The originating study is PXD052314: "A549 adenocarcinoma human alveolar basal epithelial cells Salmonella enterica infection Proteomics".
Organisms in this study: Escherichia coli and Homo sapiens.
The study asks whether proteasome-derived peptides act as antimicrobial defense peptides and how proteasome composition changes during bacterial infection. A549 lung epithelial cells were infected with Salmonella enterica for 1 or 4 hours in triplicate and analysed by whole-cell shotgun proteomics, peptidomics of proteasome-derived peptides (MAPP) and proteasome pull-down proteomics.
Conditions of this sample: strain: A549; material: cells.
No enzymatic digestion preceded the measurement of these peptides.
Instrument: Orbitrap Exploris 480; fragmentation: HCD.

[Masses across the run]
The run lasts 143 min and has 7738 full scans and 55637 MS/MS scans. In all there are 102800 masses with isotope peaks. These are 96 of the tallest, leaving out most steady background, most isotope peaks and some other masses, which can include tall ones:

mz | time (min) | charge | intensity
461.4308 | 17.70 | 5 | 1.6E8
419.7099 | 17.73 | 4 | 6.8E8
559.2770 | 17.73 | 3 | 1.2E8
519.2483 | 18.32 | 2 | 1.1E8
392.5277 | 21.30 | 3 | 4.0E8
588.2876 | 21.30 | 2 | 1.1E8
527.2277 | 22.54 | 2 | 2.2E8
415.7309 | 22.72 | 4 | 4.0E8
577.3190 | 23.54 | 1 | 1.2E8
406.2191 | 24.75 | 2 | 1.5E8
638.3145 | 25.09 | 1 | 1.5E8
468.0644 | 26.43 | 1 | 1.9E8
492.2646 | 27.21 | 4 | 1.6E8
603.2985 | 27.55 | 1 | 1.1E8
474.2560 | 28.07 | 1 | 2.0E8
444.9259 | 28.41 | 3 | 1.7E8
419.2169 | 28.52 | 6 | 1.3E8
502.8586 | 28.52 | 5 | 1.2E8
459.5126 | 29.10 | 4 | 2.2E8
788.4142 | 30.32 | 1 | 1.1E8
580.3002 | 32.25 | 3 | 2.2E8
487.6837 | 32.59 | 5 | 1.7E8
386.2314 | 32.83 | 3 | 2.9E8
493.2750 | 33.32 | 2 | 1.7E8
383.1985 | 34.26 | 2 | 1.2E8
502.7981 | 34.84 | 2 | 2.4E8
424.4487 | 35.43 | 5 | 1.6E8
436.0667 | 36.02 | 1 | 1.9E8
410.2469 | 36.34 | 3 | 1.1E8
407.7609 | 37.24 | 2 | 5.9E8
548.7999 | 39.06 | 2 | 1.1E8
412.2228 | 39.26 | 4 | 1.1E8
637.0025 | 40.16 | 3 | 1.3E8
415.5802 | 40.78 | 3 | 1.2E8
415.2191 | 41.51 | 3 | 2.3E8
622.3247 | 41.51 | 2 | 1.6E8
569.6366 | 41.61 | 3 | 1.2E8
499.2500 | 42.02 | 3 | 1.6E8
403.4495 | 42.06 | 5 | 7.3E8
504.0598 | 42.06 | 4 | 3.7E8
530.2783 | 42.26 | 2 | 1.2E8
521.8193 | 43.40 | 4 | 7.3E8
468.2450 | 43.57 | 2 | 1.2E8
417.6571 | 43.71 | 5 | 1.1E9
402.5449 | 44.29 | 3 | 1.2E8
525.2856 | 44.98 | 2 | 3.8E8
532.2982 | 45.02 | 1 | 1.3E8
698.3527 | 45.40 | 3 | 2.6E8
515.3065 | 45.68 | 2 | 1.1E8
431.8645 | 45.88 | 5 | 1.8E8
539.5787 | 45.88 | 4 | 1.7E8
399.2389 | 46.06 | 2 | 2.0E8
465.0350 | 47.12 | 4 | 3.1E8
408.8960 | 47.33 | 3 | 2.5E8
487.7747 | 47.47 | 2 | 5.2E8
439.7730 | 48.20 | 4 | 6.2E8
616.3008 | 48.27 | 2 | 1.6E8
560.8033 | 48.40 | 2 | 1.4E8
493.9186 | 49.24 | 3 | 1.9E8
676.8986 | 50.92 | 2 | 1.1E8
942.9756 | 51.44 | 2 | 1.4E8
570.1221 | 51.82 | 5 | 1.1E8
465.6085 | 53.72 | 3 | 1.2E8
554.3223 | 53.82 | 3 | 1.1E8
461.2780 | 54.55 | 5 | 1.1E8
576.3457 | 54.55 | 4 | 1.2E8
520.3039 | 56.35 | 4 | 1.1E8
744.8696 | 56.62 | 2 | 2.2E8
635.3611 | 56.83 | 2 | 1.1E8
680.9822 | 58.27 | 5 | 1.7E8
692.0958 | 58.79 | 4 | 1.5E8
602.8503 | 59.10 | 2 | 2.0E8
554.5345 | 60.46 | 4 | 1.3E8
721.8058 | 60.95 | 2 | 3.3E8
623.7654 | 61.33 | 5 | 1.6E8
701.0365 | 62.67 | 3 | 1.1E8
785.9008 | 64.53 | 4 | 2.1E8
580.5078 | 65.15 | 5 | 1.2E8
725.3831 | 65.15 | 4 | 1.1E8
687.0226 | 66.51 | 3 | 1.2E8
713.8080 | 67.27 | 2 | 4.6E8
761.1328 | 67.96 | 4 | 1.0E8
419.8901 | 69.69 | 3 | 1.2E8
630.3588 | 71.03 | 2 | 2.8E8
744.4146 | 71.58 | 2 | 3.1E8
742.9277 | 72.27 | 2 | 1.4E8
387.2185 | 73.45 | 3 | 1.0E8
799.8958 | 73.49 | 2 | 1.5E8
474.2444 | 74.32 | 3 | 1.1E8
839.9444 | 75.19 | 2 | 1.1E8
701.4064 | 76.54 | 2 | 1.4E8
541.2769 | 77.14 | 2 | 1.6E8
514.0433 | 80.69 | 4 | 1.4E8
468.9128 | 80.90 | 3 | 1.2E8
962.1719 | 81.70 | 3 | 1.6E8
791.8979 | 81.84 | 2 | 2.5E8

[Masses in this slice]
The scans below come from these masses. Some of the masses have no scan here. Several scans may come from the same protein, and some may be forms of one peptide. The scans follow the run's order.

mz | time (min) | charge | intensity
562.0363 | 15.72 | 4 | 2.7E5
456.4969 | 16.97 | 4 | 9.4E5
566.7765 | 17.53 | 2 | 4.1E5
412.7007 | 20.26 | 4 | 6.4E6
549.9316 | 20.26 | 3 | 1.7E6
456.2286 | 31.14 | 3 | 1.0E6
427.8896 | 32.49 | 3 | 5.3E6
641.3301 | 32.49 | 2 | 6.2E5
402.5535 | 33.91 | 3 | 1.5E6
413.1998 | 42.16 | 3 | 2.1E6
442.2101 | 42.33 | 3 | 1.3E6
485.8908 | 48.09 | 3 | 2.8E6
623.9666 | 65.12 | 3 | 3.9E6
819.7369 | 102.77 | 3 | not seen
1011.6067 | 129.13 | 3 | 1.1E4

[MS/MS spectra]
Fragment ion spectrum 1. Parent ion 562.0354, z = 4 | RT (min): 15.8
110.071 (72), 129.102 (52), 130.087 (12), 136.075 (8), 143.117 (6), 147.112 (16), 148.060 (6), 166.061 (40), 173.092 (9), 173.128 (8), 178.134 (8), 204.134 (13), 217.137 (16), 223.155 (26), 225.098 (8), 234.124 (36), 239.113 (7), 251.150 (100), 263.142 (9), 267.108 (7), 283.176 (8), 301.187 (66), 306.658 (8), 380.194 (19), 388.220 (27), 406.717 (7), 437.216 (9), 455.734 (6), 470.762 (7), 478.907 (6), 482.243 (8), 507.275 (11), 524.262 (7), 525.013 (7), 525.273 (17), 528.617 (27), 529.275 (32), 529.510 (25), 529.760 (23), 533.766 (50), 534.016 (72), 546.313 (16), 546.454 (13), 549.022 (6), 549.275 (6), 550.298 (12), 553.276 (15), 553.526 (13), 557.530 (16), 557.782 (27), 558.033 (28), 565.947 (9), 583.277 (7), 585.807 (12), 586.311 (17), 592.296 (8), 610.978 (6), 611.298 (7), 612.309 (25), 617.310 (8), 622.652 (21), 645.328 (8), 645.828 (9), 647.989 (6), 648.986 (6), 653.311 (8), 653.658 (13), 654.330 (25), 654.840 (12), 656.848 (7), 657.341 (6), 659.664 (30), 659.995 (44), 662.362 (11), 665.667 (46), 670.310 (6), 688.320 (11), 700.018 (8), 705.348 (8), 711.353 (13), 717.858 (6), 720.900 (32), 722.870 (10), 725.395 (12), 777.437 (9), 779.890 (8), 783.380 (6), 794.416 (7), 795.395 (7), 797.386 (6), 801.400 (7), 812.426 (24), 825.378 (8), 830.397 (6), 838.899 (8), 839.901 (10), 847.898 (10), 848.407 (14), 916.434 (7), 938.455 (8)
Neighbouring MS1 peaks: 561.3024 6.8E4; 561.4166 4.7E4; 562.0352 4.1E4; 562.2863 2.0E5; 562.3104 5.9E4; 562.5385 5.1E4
Putative peptide: none found

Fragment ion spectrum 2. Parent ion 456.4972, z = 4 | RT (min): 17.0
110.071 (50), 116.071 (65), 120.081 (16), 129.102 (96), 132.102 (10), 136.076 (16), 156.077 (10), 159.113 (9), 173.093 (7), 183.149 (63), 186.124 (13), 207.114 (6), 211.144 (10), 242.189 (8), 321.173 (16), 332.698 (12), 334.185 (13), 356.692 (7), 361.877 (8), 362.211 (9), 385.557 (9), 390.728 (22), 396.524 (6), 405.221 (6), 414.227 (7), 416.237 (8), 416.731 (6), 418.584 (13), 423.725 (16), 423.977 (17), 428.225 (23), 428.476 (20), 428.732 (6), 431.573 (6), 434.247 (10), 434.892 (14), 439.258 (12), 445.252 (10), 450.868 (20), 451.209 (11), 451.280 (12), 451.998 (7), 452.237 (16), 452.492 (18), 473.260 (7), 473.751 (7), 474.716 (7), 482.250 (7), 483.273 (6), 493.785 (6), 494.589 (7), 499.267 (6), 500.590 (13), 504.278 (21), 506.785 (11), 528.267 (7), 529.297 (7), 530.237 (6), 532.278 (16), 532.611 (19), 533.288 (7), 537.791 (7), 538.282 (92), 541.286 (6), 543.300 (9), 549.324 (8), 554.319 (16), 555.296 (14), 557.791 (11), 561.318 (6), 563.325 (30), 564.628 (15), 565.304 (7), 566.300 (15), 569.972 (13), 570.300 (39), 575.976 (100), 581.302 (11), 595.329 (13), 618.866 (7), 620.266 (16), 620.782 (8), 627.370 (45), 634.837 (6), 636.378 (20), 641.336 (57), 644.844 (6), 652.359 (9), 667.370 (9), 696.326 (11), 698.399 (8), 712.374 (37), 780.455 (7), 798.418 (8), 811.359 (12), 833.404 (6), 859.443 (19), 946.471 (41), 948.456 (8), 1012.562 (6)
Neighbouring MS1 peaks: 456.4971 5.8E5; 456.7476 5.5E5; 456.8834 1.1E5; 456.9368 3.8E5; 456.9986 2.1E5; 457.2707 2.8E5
Putative peptide: PLSRTHGKSFAHRSEL, probability 99%
Source protein: Delta-1-pyrroline-5-carboxylate synthase (ALDH18A1, P54886)
Peak annotations: immonium H 110.071, immonium F 120.081, y1 132.102, a2 183.149, b2 211.144, y5²⁺ 321.173, y6²⁺ 356.692, b8²⁺ 439.258, prec-H2O⁴⁺ 451.998, prec-NH3⁴⁺ 452.237, prec-NH3⁴⁺+i 452.492, int SRTH 482.250, y4 504.278, y9²⁺ 537.791, y14³⁺ 538.282, y10-NH3²⁺ 557.791, b15³⁺ 564.628, y10²⁺ 566.300, y15³⁺ 575.976, y5 641.336, y6 712.374, y7 859.443, y8 946.471

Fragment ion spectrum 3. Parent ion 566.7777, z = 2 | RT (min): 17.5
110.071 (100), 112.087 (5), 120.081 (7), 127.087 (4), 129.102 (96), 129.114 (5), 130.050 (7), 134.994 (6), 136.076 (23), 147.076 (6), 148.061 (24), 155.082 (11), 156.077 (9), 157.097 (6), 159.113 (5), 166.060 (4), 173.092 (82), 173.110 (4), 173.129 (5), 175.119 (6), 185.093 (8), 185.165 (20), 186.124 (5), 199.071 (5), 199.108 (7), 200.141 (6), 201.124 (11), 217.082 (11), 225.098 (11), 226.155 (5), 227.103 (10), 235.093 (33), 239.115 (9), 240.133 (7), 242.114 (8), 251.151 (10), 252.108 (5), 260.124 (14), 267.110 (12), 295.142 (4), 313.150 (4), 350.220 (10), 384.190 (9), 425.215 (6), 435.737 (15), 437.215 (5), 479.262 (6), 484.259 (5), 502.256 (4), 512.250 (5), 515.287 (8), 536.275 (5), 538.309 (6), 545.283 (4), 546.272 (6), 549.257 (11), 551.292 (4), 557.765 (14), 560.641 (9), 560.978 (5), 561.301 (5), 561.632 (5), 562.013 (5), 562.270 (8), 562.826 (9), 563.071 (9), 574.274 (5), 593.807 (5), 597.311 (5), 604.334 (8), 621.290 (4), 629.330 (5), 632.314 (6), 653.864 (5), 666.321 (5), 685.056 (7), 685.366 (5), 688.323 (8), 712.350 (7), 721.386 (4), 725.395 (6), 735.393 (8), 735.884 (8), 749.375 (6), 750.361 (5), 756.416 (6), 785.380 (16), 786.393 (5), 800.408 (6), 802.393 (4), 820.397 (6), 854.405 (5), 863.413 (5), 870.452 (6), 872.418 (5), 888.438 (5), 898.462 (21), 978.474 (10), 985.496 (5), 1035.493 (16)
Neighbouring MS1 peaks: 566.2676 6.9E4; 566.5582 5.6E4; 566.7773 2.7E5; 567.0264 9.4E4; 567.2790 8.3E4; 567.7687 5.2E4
Putative peptide: PGSAAKGSELSE, probability 99%
Source protein: Translation initiation factor eIF2B subunit beta (EIF2B2, P49770)
Peak annotations: a2 127.087, y1-H2O 130.050, y1 148.061, b2 155.082, y2-H2O 217.082, y2 235.093, b3 242.114, b4-H2O 295.142, b4 313.150, b5 384.190, y9-H2O²⁺ 437.215, b7-H2O 551.292, prec-H2O²⁺ 557.765, y7 749.375, b9 785.380, y8-H2O 802.393, y8 820.397, b10 898.462, y10 978.474, b11 985.496, y11 1035.493

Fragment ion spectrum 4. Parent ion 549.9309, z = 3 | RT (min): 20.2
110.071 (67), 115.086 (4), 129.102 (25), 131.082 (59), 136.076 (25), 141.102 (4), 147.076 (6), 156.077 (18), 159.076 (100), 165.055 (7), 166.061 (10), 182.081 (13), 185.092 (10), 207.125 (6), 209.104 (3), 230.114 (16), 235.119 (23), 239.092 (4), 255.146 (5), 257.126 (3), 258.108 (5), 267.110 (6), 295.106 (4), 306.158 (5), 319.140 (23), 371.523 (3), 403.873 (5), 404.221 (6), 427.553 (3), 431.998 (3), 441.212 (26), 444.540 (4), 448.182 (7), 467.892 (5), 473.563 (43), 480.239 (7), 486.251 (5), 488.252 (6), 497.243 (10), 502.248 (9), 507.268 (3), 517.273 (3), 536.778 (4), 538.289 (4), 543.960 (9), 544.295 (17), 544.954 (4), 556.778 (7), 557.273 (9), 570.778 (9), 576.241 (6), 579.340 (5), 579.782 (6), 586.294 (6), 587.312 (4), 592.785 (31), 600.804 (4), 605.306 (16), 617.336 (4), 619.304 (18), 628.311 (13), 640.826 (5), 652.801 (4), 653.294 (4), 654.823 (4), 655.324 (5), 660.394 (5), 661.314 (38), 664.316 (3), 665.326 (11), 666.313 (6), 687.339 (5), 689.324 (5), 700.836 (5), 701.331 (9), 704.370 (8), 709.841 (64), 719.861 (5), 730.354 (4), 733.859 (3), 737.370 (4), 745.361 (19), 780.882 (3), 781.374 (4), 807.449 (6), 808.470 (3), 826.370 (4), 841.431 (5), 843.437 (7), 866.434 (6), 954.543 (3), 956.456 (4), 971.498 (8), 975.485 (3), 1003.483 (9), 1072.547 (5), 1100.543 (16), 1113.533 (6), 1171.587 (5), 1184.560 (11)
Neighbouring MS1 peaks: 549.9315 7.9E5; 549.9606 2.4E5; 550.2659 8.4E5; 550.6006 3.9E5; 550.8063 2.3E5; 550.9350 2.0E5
Putative peptide: SAAPHAMRHIQEHY, probability 99%
Source protein: Galactokinase (GALK1, P51570)
Peak annotations: immonium H 110.071, a2 131.082, immonium Y 136.076, b2 159.076, y1 182.081, int PH-CO 207.125, int HA 209.104, b3 230.114, int PH 235.119, int QE 258.108, int EH 267.110, int APH 306.158, y2 319.140, y3 448.182, y11³⁺ 473.563, b9²⁺ 480.239, y12³⁺ 497.243, b10²⁺ 536.778, int MRHI 538.289, y8²⁺ 557.273, y4 576.241, y9²⁺ 592.785, b11²⁺ 600.804, y10-NH3²⁺ 652.801, y10²⁺ 661.314, b12²⁺ 665.326, y5 689.324, y11-H2O²⁺ 700.836, y11-NH3²⁺ 701.331, y11²⁺ 709.841, int PHAMRH 730.354, b13²⁺ 733.859, y12²⁺ 745.361, y13²⁺ 780.882, b10 1072.547, y8 1113.533, y9 1184.560

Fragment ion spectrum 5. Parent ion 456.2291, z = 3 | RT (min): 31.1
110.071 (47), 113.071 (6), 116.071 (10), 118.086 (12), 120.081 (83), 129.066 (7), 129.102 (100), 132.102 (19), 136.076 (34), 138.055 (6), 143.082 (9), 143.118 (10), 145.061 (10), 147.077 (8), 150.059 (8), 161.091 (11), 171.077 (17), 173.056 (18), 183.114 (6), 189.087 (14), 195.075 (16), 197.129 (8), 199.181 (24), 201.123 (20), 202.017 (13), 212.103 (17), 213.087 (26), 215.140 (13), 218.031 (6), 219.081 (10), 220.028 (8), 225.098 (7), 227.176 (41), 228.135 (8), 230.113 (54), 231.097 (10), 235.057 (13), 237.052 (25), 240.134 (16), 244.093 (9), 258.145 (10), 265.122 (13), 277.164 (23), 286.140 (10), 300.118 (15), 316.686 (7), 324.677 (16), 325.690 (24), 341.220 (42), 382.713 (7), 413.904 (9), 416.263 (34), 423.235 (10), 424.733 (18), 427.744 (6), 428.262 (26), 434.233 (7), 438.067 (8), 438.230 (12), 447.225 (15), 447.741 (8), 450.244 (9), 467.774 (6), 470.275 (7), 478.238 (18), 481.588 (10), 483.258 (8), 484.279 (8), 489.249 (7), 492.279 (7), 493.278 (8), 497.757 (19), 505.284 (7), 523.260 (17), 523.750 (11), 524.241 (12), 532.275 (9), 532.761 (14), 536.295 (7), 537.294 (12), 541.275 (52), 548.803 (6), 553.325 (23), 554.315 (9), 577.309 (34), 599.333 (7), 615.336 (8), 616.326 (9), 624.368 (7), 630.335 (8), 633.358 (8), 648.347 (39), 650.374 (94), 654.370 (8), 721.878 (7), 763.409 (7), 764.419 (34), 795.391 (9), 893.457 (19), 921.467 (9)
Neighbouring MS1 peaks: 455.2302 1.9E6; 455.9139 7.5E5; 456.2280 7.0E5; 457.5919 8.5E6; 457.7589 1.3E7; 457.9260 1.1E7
Putative peptide: DGLSTENPHGARL, probability 99%
Source protein: Tetratricopeptide repeat protein 4 (TTC4, O95801)
Peak annotations: immonium H 110.071, y1 132.102, a2 145.061, b2 173.056, a3 258.145, y5²⁺ 277.164, b3 286.140, y6²⁺ 325.690, y7²⁺ 382.713, y4 416.263, y8-H2O²⁺ 438.230, y9-NH3²⁺ 489.249, y9²⁺ 497.757, y10-NH3²⁺ 532.761, y5-NH3 536.295, y10²⁺ 541.275, y5 553.325, y6 650.374, y7 764.419, y8 893.457

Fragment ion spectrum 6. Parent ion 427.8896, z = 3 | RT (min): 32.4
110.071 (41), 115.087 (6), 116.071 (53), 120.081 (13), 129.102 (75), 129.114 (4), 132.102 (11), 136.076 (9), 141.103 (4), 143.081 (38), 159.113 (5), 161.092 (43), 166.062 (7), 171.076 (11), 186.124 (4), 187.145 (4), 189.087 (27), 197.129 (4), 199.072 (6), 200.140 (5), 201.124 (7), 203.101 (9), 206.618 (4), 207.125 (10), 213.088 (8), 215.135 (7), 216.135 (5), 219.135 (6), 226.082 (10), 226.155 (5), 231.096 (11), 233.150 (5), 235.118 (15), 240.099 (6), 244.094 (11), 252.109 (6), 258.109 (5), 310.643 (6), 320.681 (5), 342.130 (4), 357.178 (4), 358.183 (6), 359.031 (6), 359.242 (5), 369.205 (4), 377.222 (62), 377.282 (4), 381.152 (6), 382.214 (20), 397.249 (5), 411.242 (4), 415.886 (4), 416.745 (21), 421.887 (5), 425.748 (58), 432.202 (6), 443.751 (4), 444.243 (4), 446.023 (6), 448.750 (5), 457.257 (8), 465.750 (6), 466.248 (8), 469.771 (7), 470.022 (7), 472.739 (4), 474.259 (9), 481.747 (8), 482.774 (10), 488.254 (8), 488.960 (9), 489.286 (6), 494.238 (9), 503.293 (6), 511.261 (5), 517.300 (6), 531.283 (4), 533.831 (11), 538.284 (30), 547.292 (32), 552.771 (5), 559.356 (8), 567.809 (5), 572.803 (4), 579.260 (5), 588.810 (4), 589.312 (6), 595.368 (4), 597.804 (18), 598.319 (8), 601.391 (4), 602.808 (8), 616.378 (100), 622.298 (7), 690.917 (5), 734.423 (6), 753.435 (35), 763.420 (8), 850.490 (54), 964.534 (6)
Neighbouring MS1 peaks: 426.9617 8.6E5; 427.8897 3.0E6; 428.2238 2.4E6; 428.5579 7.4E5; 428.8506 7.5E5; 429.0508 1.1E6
Putative peptide: STENPHGARLSL, probability 99%
Source protein: Tetratricopeptide repeat protein 4 (TTC4, O95801)
Peak annotations: immonium H 110.071, immonium R 129.114, y1 132.102, a2 161.092, b2-H2O 171.076, b2 189.087, y2-H2O 201.124, int TE-CO 203.101, int PH-CO 207.125, int TE-H2O 213.088, y2 219.135, int EN-H2O 226.082, int TE 231.096, int PH 235.118, int EN 244.094, y7²⁺ 377.222, y8-H2O²⁺ 416.745, prec-H2O³⁺ 421.887, y8²⁺ 425.748, y9-NH3²⁺ 474.259, y9²⁺ 482.774, y10-H2O²⁺ 538.284, y10²⁺ 547.292, y5 559.356, y11-H2O²⁺ 588.810, y6 616.378, y7 753.435, y8 850.490, y9 964.534

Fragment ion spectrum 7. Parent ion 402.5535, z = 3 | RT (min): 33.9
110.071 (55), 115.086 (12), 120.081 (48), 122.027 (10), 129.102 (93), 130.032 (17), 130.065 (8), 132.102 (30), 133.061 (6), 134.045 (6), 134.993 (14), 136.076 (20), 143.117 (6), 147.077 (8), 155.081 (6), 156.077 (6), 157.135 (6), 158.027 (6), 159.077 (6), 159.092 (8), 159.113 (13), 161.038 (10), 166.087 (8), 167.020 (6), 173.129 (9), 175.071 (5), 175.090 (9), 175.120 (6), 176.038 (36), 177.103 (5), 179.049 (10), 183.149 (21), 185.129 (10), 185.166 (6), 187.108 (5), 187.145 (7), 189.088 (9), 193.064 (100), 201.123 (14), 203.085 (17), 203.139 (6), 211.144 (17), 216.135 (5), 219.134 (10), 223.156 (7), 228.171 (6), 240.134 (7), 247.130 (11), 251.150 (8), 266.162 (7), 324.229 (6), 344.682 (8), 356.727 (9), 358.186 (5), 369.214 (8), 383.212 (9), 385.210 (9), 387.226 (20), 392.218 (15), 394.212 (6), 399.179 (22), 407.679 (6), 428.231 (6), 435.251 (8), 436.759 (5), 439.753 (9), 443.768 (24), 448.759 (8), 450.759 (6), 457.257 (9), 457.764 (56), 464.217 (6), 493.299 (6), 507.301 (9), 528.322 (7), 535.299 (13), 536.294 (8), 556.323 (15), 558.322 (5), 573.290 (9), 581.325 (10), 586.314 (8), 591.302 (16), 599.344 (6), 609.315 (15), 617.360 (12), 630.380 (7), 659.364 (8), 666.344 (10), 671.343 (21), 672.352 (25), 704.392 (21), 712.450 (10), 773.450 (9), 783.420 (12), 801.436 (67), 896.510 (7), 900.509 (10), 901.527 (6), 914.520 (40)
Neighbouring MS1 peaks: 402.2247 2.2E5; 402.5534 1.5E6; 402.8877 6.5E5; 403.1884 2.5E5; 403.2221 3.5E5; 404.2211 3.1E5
Putative peptide: KHHSTPLIVCA, probability 99%
Source protein: Translation initiation factor eIF2B subunit beta (EIF2B2, P49770)
Peak annotations: immonium H 110.071, y2 193.064, b2 266.162, int PLI 324.229, b6²⁺ 344.682, b3-H2O 385.210, b7-H2O²⁺ 392.218, b8-H2O²⁺ 448.759, b8²⁺ 457.764, b9²⁺ 507.301, b5-H2O 573.290, b5 591.302, b7-H2O 783.420, b7 801.436, b8-H2O 896.510, b8 914.520

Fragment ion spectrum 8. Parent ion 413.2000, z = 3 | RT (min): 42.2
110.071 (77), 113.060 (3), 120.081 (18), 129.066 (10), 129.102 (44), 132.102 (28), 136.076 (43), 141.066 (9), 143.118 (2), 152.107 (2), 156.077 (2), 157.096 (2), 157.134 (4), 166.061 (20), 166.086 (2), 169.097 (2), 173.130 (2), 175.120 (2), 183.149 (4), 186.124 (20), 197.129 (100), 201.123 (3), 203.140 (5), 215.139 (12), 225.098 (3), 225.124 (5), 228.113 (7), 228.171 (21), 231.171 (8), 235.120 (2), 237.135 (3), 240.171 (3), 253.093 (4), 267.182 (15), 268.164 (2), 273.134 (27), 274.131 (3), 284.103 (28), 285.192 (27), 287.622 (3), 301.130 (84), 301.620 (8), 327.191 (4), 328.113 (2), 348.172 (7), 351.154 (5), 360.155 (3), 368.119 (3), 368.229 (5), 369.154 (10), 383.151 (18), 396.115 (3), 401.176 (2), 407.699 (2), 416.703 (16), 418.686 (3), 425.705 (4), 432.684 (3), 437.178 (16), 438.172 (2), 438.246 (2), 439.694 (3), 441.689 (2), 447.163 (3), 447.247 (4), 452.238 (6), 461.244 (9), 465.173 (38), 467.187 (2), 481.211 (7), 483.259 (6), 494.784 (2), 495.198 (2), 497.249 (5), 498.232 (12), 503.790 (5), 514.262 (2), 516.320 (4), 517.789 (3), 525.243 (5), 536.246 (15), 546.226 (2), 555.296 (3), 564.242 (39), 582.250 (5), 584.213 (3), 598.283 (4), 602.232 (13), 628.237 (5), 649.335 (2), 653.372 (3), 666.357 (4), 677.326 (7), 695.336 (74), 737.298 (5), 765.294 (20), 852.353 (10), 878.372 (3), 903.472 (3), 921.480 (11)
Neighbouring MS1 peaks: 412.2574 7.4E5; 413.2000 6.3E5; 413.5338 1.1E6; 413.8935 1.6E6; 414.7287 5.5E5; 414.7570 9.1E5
Putative peptide: ELYHPDDHVL, probability 99%
Source protein: Translation initiation factor eIF2B subunit beta (EIF2B2, P49770)
Peak annotations: immonium H 110.071, y1 132.102, immonium Y 136.076, a2 215.139, b2-H2O 225.124, y2 231.171, int PDD 328.113, y6²⁺ 348.172, int DDH 368.119, y3 368.229, y7-H2O²⁺ 407.699, y7²⁺ 416.703, int HPDD 465.173, int DDHV 467.187, y4 483.259, y8²⁺ 498.232, b4-H2O 525.243, int PDDHV 564.242, y5 598.283, y6-H2O 677.326, y6 695.336, b7-H2O 852.353

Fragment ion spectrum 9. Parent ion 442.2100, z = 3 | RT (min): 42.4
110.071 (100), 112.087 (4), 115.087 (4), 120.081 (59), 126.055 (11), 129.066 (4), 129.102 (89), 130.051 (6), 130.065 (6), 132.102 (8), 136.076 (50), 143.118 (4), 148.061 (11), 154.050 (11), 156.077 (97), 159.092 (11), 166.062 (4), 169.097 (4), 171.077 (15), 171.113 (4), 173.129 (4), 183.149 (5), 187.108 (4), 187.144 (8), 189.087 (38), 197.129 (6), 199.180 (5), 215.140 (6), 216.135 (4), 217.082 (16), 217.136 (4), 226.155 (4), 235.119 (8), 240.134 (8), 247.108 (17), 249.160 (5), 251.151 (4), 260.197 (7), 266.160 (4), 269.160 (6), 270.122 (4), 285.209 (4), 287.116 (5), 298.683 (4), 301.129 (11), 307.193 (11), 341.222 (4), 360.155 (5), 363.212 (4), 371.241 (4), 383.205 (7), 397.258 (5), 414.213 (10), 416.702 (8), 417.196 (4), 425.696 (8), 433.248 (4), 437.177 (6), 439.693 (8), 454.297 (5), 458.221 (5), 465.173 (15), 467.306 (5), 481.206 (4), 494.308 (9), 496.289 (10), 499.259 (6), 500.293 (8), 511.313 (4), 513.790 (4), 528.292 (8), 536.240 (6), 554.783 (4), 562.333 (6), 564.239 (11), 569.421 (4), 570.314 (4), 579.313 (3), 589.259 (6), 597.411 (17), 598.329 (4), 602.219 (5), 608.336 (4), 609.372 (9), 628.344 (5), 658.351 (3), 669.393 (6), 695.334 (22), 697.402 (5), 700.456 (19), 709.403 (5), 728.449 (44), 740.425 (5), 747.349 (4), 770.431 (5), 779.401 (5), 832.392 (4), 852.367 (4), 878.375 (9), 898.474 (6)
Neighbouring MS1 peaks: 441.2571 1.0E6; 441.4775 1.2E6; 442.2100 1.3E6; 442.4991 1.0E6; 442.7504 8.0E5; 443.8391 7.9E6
Compared with scan 8, the neutral mass is about 87.03 Da heavier. Recurring here: scan 8's y1, y6 and y7²⁺.
Putative peptide: SELYHPDDHVL, probability 90%
Source protein: Translation initiation factor eIF2B subunit beta (EIF2B2, P49770)
Peak annotations: immonium H 110.071, y1 132.102, immonium Y 136.076, a2 189.087, b2 217.082, int LYH 414.213, y7²⁺ 416.702, int HPDD 465.173, y9²⁺ 554.783, int PDDHV 564.239, y6 695.334, y7 832.392
Probable second peptide in the scan: RKNELEQKMLLNLH, charge 4, m/z 442.25; its peaks: y1 156.077, y2 269.160, y3 383.205, y4 496.289, b4 528.292, y5 609.372, b7 898.474

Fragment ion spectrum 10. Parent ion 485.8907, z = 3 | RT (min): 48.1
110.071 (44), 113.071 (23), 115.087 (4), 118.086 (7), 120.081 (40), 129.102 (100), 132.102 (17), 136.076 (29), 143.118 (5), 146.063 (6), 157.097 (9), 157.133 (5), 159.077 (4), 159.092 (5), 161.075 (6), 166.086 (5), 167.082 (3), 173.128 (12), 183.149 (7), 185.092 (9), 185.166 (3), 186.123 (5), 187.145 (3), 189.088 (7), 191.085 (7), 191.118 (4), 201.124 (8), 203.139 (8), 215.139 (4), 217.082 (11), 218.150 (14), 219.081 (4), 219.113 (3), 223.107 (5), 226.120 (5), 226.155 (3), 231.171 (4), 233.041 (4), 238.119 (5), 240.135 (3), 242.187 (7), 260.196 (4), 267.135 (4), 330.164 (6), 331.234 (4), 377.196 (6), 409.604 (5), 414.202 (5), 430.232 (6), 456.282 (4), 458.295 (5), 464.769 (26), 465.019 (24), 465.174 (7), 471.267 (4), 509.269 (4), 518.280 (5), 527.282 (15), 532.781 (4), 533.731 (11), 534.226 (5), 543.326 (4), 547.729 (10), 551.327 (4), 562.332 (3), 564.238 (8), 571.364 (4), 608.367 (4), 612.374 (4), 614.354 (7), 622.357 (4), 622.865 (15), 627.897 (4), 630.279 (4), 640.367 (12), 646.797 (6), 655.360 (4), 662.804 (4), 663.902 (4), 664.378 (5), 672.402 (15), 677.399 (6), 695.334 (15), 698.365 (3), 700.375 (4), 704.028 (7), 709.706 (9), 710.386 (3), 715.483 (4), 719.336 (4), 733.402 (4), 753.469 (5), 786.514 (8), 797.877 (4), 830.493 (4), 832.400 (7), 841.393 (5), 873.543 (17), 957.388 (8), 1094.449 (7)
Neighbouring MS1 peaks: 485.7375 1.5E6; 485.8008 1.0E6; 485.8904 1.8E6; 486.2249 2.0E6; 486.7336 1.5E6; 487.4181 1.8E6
Against scan 9, this peptide measures about 131.04 Da heavier. The peaks in common include scan 9's y1, y6 and y7.
Putative peptide: MSELYHPDDHVL, probability 70%
Source protein: Translation initiation factor eIF2B subunit beta (EIF2B2, P49770), if the peptide is right
Peak annotations: immonium H 110.071, y1 132.102, immonium Y 136.076, a2 191.085, b2 219.081, y2 231.171, y11²⁺ 662.804, y6 695.334, y7 832.400

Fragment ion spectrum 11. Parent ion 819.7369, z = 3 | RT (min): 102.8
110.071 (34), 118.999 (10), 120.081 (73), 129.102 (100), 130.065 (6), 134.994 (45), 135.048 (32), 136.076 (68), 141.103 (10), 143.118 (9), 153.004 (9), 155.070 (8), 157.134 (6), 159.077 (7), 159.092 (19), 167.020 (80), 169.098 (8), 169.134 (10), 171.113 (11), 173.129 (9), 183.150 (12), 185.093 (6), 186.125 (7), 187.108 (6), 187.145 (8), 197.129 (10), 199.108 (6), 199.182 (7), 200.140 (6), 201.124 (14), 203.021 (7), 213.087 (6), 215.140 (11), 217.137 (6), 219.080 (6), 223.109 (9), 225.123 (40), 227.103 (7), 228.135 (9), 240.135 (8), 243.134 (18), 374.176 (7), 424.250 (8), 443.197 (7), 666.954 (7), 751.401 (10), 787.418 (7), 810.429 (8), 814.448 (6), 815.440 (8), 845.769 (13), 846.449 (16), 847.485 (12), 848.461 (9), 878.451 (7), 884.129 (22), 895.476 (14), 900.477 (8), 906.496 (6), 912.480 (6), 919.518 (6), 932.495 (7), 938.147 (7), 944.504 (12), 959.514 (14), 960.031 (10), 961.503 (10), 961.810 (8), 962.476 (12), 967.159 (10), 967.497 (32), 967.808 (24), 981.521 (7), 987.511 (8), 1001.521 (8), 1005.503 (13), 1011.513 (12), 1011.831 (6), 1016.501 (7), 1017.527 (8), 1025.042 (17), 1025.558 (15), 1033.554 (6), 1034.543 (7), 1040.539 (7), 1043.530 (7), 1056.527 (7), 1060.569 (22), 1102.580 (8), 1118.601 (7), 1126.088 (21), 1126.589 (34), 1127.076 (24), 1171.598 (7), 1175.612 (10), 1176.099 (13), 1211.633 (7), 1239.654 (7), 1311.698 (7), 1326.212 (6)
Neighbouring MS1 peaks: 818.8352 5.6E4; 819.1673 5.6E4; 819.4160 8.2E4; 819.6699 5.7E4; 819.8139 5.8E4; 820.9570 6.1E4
Putative peptide: unidentified

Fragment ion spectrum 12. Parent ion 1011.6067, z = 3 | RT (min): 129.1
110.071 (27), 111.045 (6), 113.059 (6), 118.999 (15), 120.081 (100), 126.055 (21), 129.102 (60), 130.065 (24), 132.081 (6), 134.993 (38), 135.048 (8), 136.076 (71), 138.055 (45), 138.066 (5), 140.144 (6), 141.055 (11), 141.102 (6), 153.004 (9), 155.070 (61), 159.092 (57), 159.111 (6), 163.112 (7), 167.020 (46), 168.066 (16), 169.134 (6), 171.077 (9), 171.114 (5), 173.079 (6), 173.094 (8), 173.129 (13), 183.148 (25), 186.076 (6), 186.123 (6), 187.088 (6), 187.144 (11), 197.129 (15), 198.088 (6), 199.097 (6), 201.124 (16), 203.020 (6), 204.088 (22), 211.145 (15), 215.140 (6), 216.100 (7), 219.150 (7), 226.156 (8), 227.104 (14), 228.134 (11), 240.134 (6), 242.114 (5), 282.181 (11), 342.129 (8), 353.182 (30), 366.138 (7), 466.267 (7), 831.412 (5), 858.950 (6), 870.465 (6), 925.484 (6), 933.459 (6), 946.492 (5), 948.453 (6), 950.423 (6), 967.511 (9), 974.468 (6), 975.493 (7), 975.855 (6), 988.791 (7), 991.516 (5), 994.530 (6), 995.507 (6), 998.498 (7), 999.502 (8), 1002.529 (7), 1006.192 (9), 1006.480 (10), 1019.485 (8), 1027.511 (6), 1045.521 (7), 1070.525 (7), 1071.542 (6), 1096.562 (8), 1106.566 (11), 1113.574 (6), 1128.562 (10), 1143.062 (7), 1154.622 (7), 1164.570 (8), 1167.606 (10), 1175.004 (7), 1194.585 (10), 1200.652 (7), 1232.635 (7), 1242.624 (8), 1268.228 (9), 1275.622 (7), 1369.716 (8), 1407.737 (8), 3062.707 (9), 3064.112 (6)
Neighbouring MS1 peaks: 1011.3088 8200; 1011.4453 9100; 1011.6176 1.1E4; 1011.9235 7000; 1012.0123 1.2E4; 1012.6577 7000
Putative peptide: none found

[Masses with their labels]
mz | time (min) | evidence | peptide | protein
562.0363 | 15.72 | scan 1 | unknown | -
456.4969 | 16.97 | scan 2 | PLSRTHGKSFAHRSEL | ALDH18A1
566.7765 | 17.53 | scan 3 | PGSAAKGSELSE | EIF2B2
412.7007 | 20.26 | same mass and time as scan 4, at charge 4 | SAAPHAMRHIQEHY | GALK1
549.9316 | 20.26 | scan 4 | SAAPHAMRHIQEHY | GALK1
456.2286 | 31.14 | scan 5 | DGLSTENPHGARL | TTC4
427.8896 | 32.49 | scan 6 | STENPHGARLSL | TTC4
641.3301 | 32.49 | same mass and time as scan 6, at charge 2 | STENPHGARLSL | TTC4
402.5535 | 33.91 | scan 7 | KHHSTPLIVCA | EIF2B2
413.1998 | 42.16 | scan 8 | ELYHPDDHVL | EIF2B2
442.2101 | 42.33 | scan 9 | SELYHPDDHVL | EIF2B2
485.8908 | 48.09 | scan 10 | MSELYHPDDHVL (uncertain) | EIF2B2, if the peptide is right
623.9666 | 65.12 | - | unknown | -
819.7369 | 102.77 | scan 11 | unknown | -
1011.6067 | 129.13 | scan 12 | unknown | -

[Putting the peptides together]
- Scans 3, 7, 8 and 9: 4 peptides of Translation initiation factor eIF2B subunit beta (EIF2B2, P49770). These scans cover residues 2-13, 259-269 and 341-351 of its 351 residues. Scan 10 may belong here too.
- Scans 5 and 6: 2 peptides of Tetratricopeptide repeat protein 4 (TTC4, O95801). These scans cover residues 254-268 of its 387 residues.